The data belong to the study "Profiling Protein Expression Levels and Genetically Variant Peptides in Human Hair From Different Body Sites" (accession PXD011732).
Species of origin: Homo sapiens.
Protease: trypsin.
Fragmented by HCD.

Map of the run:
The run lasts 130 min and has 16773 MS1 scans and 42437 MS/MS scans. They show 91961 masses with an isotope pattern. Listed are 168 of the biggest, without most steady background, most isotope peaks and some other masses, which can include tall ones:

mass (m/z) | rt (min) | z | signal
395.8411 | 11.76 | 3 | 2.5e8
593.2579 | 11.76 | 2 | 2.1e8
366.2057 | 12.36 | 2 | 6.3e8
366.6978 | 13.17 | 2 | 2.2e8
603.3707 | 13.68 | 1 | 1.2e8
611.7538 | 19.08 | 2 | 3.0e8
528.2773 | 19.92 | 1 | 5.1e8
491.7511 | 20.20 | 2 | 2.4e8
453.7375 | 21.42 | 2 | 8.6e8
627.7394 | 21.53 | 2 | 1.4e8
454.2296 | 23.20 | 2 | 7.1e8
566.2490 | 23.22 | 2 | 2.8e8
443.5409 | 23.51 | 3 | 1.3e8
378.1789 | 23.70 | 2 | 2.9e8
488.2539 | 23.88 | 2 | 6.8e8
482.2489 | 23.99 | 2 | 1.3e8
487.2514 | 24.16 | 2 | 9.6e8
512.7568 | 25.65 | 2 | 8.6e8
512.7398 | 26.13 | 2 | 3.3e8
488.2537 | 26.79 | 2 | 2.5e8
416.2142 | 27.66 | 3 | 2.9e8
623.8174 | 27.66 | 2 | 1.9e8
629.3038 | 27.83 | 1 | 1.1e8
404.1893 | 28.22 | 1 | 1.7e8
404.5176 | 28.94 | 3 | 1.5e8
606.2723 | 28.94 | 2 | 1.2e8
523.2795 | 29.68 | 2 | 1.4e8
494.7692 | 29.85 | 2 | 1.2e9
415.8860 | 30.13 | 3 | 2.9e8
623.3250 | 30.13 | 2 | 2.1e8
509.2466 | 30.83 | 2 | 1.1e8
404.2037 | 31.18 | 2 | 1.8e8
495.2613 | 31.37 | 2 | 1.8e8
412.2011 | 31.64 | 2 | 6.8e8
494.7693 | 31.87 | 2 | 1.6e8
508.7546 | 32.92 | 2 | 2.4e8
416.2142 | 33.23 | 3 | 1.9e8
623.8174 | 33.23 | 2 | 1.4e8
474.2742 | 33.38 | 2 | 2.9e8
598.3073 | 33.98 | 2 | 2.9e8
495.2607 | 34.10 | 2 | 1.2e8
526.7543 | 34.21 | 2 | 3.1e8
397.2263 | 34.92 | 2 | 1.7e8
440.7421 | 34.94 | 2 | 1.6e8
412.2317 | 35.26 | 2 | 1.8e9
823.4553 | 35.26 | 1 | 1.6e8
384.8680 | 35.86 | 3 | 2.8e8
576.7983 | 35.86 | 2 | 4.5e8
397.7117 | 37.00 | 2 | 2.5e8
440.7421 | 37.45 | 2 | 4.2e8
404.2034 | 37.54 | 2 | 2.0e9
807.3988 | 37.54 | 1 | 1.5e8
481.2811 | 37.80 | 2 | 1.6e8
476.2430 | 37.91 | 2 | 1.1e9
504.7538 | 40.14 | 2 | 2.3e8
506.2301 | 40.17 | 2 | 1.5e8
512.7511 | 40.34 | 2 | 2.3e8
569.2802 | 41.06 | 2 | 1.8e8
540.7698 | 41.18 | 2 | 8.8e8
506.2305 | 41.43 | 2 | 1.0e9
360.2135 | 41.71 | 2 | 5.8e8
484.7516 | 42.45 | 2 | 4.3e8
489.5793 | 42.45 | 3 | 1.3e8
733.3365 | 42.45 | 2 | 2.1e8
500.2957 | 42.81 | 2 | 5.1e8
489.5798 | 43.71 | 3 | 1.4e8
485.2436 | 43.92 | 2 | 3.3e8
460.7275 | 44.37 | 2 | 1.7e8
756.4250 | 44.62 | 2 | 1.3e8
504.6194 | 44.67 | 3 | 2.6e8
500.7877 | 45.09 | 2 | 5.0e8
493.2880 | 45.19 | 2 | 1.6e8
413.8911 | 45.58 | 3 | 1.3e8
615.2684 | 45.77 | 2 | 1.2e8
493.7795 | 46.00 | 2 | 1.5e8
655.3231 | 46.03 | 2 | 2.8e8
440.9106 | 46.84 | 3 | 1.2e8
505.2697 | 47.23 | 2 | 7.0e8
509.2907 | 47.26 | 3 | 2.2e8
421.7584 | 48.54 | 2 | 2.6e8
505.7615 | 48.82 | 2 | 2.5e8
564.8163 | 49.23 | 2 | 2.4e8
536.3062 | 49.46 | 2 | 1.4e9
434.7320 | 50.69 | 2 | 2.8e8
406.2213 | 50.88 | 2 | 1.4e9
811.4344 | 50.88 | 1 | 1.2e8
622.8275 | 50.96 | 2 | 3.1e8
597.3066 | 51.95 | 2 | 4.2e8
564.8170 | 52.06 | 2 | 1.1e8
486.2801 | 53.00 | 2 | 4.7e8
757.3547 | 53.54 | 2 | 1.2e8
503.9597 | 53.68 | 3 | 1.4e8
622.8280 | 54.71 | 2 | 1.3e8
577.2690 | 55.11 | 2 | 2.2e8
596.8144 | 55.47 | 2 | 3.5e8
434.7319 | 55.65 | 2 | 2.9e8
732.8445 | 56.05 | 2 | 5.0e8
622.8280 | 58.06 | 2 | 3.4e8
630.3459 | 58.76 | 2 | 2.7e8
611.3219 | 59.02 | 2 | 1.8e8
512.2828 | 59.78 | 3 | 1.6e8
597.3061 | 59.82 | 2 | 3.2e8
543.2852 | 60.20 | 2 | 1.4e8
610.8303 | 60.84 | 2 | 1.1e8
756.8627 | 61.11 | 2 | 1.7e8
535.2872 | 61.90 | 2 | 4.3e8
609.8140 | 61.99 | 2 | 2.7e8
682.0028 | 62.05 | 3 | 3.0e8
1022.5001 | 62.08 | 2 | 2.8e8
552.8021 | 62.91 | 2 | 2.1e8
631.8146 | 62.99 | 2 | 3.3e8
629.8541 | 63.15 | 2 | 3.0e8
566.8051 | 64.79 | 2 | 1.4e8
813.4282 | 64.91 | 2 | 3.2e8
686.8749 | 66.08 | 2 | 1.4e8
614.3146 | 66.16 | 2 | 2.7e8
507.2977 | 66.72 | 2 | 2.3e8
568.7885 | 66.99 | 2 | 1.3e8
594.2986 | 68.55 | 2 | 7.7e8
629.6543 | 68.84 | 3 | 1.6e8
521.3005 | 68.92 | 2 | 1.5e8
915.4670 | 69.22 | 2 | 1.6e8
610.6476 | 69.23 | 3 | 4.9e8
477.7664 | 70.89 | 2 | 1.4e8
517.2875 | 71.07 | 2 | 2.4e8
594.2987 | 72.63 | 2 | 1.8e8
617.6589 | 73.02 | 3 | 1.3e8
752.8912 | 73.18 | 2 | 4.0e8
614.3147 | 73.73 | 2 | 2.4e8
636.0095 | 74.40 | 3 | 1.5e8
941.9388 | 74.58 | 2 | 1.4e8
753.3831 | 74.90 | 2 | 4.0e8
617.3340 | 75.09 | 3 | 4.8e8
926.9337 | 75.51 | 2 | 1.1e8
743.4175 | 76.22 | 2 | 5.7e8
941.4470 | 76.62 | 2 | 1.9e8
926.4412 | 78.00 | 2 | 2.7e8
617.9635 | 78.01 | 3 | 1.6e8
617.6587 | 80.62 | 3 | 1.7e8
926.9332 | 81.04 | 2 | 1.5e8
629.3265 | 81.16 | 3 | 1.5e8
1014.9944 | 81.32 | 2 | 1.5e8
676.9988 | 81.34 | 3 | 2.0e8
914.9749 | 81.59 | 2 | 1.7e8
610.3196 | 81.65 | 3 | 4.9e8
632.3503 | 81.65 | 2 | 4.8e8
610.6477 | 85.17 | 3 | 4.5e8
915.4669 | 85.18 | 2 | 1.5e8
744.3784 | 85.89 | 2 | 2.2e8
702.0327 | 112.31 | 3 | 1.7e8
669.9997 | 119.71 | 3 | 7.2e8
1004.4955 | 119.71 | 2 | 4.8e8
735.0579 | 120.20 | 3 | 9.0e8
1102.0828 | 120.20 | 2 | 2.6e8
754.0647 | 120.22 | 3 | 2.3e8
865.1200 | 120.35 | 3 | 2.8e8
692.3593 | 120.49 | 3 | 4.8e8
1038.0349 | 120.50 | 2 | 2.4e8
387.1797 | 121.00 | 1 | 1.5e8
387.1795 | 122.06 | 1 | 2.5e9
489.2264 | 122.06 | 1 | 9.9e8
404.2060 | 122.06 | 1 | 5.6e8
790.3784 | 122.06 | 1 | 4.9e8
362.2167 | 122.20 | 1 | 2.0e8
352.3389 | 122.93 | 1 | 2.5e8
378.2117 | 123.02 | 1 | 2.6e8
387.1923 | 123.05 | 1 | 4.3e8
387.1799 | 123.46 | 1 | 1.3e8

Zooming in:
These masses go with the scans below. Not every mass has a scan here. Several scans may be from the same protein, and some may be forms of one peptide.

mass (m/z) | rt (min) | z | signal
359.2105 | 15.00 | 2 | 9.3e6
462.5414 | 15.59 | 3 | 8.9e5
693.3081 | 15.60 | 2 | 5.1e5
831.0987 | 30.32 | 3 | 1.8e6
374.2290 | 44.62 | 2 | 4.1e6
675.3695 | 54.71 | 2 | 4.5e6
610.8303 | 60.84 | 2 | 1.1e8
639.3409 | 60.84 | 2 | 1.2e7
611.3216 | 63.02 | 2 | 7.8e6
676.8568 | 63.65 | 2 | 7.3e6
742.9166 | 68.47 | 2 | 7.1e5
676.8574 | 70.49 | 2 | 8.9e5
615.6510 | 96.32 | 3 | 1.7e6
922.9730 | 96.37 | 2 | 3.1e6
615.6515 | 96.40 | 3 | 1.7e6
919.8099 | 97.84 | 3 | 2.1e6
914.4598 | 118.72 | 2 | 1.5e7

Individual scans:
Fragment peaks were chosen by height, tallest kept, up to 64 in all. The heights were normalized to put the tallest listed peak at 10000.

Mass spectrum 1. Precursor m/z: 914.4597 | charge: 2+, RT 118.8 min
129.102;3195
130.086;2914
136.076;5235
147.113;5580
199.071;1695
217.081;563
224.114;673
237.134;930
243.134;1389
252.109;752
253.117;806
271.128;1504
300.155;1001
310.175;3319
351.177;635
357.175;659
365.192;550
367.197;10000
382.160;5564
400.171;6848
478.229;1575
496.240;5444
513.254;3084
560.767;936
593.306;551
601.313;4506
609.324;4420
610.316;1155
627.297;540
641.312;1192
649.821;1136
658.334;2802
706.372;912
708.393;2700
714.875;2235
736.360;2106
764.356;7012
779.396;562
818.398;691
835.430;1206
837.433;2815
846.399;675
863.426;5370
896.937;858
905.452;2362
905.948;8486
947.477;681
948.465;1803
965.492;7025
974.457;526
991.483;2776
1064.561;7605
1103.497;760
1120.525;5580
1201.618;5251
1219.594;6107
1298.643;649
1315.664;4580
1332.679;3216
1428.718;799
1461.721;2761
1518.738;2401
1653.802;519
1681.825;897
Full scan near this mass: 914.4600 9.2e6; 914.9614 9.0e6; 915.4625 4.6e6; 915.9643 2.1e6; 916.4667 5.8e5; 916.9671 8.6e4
Sequence: no reliable match

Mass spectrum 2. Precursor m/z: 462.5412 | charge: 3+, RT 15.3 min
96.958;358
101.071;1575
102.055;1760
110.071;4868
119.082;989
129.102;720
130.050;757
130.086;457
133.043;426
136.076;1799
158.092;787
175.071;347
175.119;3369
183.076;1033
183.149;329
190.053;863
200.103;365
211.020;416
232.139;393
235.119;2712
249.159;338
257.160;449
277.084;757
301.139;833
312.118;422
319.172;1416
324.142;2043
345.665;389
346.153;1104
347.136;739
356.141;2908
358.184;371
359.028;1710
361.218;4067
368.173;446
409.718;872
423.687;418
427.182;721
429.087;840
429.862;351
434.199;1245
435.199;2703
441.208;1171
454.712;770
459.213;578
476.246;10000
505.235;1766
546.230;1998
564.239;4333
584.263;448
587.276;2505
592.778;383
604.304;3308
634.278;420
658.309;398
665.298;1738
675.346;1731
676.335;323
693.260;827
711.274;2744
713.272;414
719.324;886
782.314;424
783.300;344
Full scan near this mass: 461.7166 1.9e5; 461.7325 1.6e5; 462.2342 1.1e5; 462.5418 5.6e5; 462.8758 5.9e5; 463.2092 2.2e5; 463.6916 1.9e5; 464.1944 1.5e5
Sequence: HPEAEM[Oxidation]AQN[Deamidated]SVR
ID confidence: high
Protein: Junction plakoglobin (JUP, P14923)
Peak assignments:
ion	m/z
immonium Q	101.071
immonium E	102.055
immonium H	110.071
y_1-NH3	158.092
y_1	175.119
internal AQ	200.103
b_2	235.119
y_2-NH3	257.160
internal EM[Oxidation]	277.084
b_3-H2O	346.153
b_6-H2O++	347.136
b_6++	356.141
y_3	361.218
internal PEAE	427.182
b_4	435.199
prec-CH4SO+++	441.208
y_4-NH3	459.213
y_4	476.246
b_5-H2O	546.230
b_5	564.239
y_5-NH3	587.276
y_5	604.304
y_6-NH3	658.309
y_6	675.346
b_6-H2O	693.260
b_6	711.274
b_7	782.314

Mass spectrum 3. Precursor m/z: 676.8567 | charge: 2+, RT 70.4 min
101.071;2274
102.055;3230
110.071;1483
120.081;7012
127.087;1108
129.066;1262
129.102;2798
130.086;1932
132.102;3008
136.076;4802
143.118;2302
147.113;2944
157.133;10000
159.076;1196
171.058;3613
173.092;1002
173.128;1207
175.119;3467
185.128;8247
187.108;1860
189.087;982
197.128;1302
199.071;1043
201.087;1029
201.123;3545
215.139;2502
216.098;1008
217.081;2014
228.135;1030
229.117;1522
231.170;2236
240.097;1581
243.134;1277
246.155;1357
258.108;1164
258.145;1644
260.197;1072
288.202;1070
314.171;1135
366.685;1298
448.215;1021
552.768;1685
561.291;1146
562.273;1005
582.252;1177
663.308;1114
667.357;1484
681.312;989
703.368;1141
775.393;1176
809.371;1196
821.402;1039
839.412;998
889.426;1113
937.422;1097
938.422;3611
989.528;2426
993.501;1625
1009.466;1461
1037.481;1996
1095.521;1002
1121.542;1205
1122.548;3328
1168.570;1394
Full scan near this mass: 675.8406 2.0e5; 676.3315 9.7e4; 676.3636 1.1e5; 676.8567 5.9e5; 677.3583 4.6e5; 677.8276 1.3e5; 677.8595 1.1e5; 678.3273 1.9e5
Sequence: LASELDHVQEVL
ID confidence: low
Peak assignments:
ion	m/z
immonium Q	101.071
immonium E	102.055
immonium H	110.071
y_1	132.102
a_2	157.133
b_2	185.128
y_2	231.170
b_10-H2O++	552.768
y_7-H2O	821.402
y_7	839.412
b_9	993.501
b_10	1122.548
y_10	1168.570

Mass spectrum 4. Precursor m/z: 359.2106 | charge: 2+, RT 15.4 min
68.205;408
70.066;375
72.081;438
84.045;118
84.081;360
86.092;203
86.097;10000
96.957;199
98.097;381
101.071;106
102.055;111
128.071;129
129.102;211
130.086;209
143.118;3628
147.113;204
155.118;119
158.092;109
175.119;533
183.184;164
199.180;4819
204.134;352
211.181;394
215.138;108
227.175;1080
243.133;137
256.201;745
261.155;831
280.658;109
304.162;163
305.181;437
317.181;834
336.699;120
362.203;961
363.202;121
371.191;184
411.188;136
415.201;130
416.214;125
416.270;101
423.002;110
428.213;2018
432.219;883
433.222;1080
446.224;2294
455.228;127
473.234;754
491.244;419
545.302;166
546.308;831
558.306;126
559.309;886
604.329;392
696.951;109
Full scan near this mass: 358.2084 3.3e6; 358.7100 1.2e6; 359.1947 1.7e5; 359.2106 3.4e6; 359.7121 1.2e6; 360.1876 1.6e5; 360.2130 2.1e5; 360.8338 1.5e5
Sequence: LLGETGK
ID confidence: medium
Protein: Small ribosomal subunit protein uS17 (RPS11, P62280), if the peptide is right
Peak assignments:
ion	m/z
immonium E-H2O	84.045
immonium K-NH3	84.081
immonium L/I	86.097
immonium E	102.055
y_1-H2O	129.102
y_1-NH3	130.086
y_1	147.113
a_2	199.180
y_2	204.134
b_2	227.175
a_3	256.201
y_3	305.181
y_4-H2O	416.214
y_5-H2O	473.234
y_5	491.244
y_6	604.329

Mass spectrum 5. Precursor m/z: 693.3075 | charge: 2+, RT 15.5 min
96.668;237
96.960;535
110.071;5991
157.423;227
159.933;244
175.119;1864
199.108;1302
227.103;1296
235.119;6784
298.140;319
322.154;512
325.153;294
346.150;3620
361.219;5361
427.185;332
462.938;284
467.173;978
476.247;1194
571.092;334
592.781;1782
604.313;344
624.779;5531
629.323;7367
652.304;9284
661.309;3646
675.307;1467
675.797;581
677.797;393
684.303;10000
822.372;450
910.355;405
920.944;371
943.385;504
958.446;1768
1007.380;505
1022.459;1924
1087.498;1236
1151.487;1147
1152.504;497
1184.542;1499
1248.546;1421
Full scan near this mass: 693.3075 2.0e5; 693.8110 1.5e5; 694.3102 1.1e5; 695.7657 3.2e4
The same neutral mass as scan 2, in a different charge state and at about the same time. Recurring here: that scan's b_2, y_1, y_3, y_4 and y_5.
Sequence: HPEAEM[Oxidation]AQN[Deamidated]SVR
ID confidence: high
Protein: Junction plakoglobin (JUP, P14923)
Peak assignments:
ion	m/z
immonium H	110.071
y_1	175.119
internal PE-CO	199.108
internal PE	227.103
b_2	235.119
internal PEA	298.140
b_3-H2O	346.150
y_3	361.219
internal PEAE	427.185
y_4	476.247
y_11-CH4SO++	592.781
y_5	604.313
y_11++	624.779
prec-CH4SO++	661.309
prec-H2O++	684.303
y_7	822.372
b_8	910.355
b_9-H2O	1007.380
y_9	1022.459
y_10-CH4SO	1087.498
y_10	1151.487
y_11	1248.546

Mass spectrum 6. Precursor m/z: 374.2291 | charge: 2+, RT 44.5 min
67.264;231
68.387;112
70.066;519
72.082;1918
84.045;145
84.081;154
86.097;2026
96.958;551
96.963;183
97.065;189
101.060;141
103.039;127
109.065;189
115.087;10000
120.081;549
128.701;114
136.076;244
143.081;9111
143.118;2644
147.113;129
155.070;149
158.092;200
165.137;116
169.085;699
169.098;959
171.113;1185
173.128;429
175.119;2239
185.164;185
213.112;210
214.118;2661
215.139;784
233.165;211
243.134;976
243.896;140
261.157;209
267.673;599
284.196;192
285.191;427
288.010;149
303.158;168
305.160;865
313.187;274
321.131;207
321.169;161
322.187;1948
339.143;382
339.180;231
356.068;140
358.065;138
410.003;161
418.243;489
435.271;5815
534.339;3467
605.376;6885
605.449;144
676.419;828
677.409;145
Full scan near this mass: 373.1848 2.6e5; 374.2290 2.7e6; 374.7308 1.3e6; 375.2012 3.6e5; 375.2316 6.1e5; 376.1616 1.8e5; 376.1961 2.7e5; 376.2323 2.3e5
Sequence: AAAVLFR
ID confidence: high
Protein: Junction plakoglobin (JUP, P14923) (or a close relative)
Peak assignments:
ion	m/z
immonium V	72.082
immonium L/I	86.097
a_2	115.087
immonium F	120.081
b_2	143.081
internal AV-CO	143.118
y_1-NH3	158.092
internal AV	171.113
y_1	175.119
b_3	214.118
internal LF-CO	233.165
internal LF	261.157
y_4++	267.673
internal AVL	284.196
a_4	285.191
y_2-NH3	305.160
b_4	313.187
y_2	322.187
y_3-NH3	418.243
y_3	435.271
y_4	534.339
y_5	605.376
y_6	676.419

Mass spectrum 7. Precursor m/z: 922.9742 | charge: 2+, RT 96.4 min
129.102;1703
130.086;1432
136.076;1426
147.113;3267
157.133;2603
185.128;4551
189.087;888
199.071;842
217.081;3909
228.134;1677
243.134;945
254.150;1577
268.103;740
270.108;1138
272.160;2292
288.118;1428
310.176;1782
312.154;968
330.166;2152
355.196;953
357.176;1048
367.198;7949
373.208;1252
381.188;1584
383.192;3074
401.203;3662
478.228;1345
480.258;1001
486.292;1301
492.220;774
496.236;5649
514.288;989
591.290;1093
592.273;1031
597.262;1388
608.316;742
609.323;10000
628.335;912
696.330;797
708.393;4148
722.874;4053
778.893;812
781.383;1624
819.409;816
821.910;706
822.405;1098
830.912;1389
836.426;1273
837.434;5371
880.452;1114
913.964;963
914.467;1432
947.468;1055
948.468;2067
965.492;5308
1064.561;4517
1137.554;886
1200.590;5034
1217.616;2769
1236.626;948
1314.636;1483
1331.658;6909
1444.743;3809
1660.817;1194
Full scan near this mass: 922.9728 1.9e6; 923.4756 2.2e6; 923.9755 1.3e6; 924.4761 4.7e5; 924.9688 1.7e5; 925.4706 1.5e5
Sequence: LSSELNHVQEVLEGYK
ID confidence: fairly high
Other possibilities: LSESLNHVQEVLEGYK (very low)
Peak assignments (best match):
ion	m/z
y_1-H2O	129.102
y_1-NH3	130.086
immonium Y	136.076
y_1	147.113
internal SE-CO	189.087
internal SE-H2O	199.071
internal SE	217.081
internal LN	228.134
internal EL	243.134
y_2	310.176
internal SEL-H2O	312.154
internal SEL	330.166
internal ELN	357.176
y_3	367.198
y_4-H2O	478.228
y_4	496.236
y_5	609.323
y_6	708.393
b_7	781.383
y_7	837.434
b_8	880.452
prec-H2O++	913.964
prec-NH3++	914.467
y_8-NH3	948.468
y_8	965.492
y_9	1064.561
b_10	1137.554
b_11	1236.626

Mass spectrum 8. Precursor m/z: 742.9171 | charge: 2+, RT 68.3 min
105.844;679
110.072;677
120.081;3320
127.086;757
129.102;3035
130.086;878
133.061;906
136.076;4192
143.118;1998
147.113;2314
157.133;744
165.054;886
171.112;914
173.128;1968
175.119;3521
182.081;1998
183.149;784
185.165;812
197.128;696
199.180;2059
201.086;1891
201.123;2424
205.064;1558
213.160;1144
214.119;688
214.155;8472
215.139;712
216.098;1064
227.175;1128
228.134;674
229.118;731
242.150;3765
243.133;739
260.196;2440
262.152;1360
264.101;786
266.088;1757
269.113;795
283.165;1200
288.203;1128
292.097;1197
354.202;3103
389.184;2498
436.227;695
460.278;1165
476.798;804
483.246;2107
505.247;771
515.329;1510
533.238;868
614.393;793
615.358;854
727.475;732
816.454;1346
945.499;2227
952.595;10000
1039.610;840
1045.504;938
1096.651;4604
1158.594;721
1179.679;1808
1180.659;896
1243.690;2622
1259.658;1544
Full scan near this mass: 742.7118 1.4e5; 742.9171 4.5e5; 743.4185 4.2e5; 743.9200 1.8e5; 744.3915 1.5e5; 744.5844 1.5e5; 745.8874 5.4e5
Sequence: [Carbamidomethyl]-ALM[Oxidation]GSPQLVAAVVR
ID confidence: medium
Protein: Junction plakoglobin (JUP, P14923), if the peptide is right
Peak assignments:
ion	m/z
y_1	175.119
a_2	214.155
b_2	242.150
internal M[Oxidation]GS	292.097
b_3	389.184
y_9++	476.798
y_5	515.329
b_5	533.238
y_6	614.393
y_7	727.475
y_9	952.595
y_10	1039.610
y_11	1096.651
y_12-CH4SO	1179.679
y_12	1243.690

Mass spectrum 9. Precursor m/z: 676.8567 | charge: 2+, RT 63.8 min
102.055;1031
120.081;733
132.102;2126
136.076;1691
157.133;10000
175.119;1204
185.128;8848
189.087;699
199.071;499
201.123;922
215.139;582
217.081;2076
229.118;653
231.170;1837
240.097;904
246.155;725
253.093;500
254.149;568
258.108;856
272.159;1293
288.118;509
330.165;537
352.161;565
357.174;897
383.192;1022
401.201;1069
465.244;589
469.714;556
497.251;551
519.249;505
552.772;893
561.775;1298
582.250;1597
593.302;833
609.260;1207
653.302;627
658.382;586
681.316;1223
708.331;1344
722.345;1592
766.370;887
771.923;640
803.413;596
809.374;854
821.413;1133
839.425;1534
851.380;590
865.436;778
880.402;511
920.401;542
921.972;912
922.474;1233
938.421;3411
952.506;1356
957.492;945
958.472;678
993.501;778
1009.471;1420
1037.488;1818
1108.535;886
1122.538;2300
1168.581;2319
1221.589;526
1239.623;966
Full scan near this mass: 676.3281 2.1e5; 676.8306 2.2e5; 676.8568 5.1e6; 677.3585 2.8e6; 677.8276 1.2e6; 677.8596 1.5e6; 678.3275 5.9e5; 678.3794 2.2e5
Sequence: LASELDHVQEVL
ID confidence: high
Peak assignments:
ion	m/z
immonium E	102.055
y_1	132.102
a_2	157.133
b_2	185.128
internal SE-CO	189.087
internal SE-H2O	199.071
internal LD-CO	201.123
internal SE	217.081
internal LD	229.118
y_2	231.170
internal QE-H2O	240.097
internal DH	253.093
b_3-H2O	254.149
internal QE	258.108
b_3	272.159
internal ASE	288.118
internal SEL	330.165
internal DHV	352.161
internal VQE	357.174
b_4-H2O	383.192
b_4	401.201
internal LDHV	465.244
b_9++	497.251
b_10-H2O++	552.772
b_10++	561.775
b_7	766.370
y_7-H2O	821.413
y_7	839.425
b_8	865.436
y_8	952.506
b_9	993.501
b_10	1122.538
y_10	1168.581
y_11	1239.623

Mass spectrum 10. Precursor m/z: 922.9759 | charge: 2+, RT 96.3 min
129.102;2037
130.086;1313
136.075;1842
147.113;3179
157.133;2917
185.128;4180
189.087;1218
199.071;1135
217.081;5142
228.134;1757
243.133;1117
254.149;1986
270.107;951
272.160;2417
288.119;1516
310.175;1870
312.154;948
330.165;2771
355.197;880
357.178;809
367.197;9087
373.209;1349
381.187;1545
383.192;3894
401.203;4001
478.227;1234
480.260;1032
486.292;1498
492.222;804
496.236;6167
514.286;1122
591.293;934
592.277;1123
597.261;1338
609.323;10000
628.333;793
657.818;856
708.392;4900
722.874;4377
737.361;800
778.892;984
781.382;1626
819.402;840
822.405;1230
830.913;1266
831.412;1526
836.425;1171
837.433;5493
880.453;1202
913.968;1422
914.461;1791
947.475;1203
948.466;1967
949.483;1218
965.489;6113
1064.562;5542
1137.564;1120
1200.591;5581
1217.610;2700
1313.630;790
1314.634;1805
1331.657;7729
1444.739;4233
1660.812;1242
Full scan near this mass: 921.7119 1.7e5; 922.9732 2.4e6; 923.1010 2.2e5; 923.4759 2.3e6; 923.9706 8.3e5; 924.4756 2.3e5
Same precursor as scan 7 and at about the same time. The peaks in common include that scan's y_2, y_3, y_4, y_5, y_6, y_7, y_8 and y_9.
Sequence: LSSELNHVQEVLEGYK
ID confidence: fairly high
Peak assignments:
ion	m/z
y_1-H2O	129.102
y_1-NH3	130.086
immonium Y	136.075
y_1	147.113
internal SE-CO	189.087
internal SE-H2O	199.071
internal SE	217.081
internal LN	228.134
internal EL	243.133
y_2	310.175
internal SEL-H2O	312.154
internal SEL	330.165
internal ELN	357.178
y_3	367.197
y_4-H2O	478.227
y_4	496.236
y_5	609.323
y_6	708.392
b_7	781.382
y_7	837.433
b_8	880.453
prec-H2O++	913.968
prec-NH3++	914.461
y_8-H2O	947.475
y_8-NH3	948.466
y_8	965.489
y_9	1064.562

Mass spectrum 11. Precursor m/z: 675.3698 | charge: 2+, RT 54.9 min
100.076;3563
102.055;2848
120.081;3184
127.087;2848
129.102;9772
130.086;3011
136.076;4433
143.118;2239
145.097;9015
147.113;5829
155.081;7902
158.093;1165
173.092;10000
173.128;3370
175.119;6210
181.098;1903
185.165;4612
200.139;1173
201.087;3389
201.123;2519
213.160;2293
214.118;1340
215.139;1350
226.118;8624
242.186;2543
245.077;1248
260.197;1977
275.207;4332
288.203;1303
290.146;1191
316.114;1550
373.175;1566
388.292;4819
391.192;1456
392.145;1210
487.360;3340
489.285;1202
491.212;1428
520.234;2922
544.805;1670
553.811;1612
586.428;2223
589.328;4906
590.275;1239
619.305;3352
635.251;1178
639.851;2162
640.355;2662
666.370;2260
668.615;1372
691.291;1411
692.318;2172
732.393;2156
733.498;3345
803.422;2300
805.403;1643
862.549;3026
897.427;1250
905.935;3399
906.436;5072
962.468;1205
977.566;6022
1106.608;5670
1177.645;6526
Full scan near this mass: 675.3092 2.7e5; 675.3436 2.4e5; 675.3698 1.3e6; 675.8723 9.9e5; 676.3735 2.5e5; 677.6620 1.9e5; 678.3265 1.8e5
Sequence: TAAEN[Deamidated]EFVVLKK
ID confidence: high
Protein: Keratin, type II cytoskeletal 7 (KRT7, P08729) (or a close relative)
Peak assignments:
ion	m/z
immonium E	102.055
immonium F	120.081
y_1-H2O	129.102
y_1-NH3	130.086
a_2	145.097
y_1	147.113
b_2-H2O	155.081
b_2	173.092
internal VL-CO	185.165
internal AE	201.087
internal VL	213.160
b_3-H2O	226.118
internal LK	242.186
internal EN[Deamidated]	245.077
y_2	275.207
internal AEN[Deamidated]	316.114
b_4	373.175
y_3	388.292
internal N[Deamidated]EF	392.145
y_4	487.360
y_8++	489.285
internal N[Deamidated]EFV	491.212
y_9-H2O++	544.805
y_9++	553.811
y_5	586.428
y_10++	589.328
y_6	733.498
y_8	977.566
y_9	1106.608
y_10	1177.645

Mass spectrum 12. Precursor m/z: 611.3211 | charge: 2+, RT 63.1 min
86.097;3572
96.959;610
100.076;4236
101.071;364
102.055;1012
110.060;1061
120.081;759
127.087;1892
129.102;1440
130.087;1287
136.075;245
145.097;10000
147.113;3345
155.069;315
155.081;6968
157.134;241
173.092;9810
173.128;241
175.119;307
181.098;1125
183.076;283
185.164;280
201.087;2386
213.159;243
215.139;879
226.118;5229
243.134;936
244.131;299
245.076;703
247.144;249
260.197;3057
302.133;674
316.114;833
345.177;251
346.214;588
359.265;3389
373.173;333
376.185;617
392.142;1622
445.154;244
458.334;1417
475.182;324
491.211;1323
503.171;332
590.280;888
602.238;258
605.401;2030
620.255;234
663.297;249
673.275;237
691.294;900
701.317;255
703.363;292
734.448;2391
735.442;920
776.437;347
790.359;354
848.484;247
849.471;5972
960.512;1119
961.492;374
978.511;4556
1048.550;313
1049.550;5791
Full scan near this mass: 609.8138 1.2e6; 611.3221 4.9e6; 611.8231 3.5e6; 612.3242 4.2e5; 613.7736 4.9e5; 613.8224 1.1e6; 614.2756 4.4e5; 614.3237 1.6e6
Compared with scan 11, this peptide measures about 128.10 Da lighter. The peaks in common include scan 11's b_2, b_4 and y_1. Moved by the same mass: that scan's y_3 to 260.197 (y_2 here), y_4 to 359.265 (y_3 here), y_5 to 458.334 (y_4 here), y_6 to 605.401 (y_5 here), y_8 to 849.471 (y_7 here).
Sequence: TAAEN[Deamidated]EFVVLK
ID confidence: high
Protein: Keratin, type II cytoskeletal 7 (KRT7, P08729) (or a close relative)
Peak assignments:
ion	m/z
immonium L/I	86.097
immonium E	102.055
immonium F	120.081
y_1-H2O	129.102
y_1-NH3	130.087
a_2	145.097
y_1	147.113
b_2-H2O	155.081
b_2	173.092
internal AE-H2O	183.076
internal VL-CO	185.164
internal AE	201.087
internal VL	213.159
b_3-H2O	226.118
b_3	244.131
internal EN[Deamidated]	245.076
internal FV	247.144
y_2	260.197
internal AEN[Deamidated]	316.114
a_4	345.177
internal FVV	346.214
y_3	359.265
b_4	373.173
internal EFV	376.185
internal N[Deamidated]EF	392.142
internal AEN[Deamidated]E	445.154
y_4	458.334
internal N[Deamidated]EFV	491.211
y_5	605.401
y_6	734.448
y_7	849.471
y_8-H2O	960.512
y_8-NH3	961.492
y_8	978.511
y_9	1049.550

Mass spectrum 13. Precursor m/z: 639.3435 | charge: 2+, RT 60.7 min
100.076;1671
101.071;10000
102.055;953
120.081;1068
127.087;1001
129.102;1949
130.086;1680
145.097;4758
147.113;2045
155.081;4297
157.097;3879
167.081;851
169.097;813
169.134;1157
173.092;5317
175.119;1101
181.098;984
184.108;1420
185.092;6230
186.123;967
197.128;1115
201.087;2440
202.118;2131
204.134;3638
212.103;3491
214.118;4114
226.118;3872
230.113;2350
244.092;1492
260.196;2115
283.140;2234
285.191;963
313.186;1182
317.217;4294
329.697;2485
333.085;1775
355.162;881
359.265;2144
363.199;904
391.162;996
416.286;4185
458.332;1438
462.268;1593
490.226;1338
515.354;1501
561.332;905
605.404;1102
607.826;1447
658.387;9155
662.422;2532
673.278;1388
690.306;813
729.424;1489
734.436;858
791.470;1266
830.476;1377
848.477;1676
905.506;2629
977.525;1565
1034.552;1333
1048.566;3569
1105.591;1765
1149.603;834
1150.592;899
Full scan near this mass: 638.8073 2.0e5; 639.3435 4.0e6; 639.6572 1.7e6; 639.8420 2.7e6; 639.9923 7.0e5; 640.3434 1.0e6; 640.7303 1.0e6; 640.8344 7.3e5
Compared with scan 12, this peptide measures about 56.04 Da heavier. Recurring here: scan 12's b_2, y_1, y_2, y_3, y_4 and y_5. Moved by the same mass: that scan's y_7 to 905.506, y_8 to 1034.552, y_9 to 1105.591.
Sequence: TAAENE[Carbamidomethyl]FVVLK
ID confidence: medium
Protein: Keratin, type II cytoskeletal 7 (KRT7, P08729) (or a close relative), if the peptide is right
Peak assignments:
ion	m/z
immonium E	102.055
immonium F	120.081
y_1-H2O	129.102
y_1-NH3	130.086
a_2	145.097
y_1	147.113
b_2-H2O	155.081
b_2	173.092
b_3-H2O	226.118
y_2	260.196
b_4-H2O	355.162
y_3	359.265
y_4	458.332
y_5	605.404
b_6	673.278
y_6	791.470
y_7	905.506
y_8	1034.552
y_9	1105.591

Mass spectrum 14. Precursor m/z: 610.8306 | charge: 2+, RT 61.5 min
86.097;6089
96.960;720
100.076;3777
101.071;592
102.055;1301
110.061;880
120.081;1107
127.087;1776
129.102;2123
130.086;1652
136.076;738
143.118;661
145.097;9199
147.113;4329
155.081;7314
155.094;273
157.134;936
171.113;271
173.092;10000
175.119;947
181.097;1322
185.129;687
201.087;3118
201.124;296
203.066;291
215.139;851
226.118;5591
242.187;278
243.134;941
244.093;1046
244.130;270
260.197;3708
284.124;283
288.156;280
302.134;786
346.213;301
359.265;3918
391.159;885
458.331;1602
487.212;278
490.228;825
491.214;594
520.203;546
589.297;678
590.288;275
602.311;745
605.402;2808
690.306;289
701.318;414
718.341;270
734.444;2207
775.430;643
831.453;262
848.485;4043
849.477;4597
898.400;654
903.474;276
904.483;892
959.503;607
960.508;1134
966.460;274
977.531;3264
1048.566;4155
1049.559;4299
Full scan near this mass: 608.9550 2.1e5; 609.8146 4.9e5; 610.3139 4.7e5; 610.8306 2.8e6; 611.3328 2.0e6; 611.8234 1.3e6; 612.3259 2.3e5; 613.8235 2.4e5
Sequence: no confident match

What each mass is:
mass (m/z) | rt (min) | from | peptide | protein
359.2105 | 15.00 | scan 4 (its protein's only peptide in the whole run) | LLGETGK (uncertain) | RPS11, if the peptide is right (rests on one peptide)
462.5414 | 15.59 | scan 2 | HPEAEM[Oxidation]AQN[Deamidated]SVR | JUP
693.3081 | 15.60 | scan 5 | HPEAEM[Oxidation]AQN[Deamidated]SVR | JUP
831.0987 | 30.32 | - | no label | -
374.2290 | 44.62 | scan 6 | AAAVLFR | JUP (or a close relative)
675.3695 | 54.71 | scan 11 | TAAEN[Deamidated]EFVVLKK | KRT7 (or a close relative)
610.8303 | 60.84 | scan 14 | no label | -
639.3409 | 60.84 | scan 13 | TAAENE[Carbamidomethyl]FVVLK (uncertain) | KRT7 (or a close relative), if the peptide is right
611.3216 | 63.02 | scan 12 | TAAEN[Deamidated]EFVVLK | KRT7 (or a close relative)
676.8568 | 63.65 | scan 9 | LASELDHVQEVL | -
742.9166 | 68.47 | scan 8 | [Carbamidomethyl]-ALM[Oxidation]GSPQLVAAVVR (uncertain) | JUP, if the peptide is right
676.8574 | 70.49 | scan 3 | LASELDHVQEVL (uncertain) | -
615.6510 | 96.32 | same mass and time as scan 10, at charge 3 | LSSELNHVQEVLEGYK | -
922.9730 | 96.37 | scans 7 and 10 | LSSELNHVQEVLEGYK | -
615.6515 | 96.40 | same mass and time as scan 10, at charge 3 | LSSELNHVQEVLEGYK | -
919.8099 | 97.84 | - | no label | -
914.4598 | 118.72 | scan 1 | no label | -

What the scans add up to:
- Scans 2, 5 and 6: 2 peptides of Junction plakoglobin (JUP, P14923). These scans cover residues 466-477 and 645-651 of its 745 residues. 1 of the peptides could also come from a close relative. Scan 8 may belong here too.
- Scans 11 and 12: 2 peptides of Keratin, type II cytoskeletal 7 (KRT7, P08729). These scans cover residues 188-199 of its 469 residues. Each could also come from a close relative. Scan 13 may belong here too.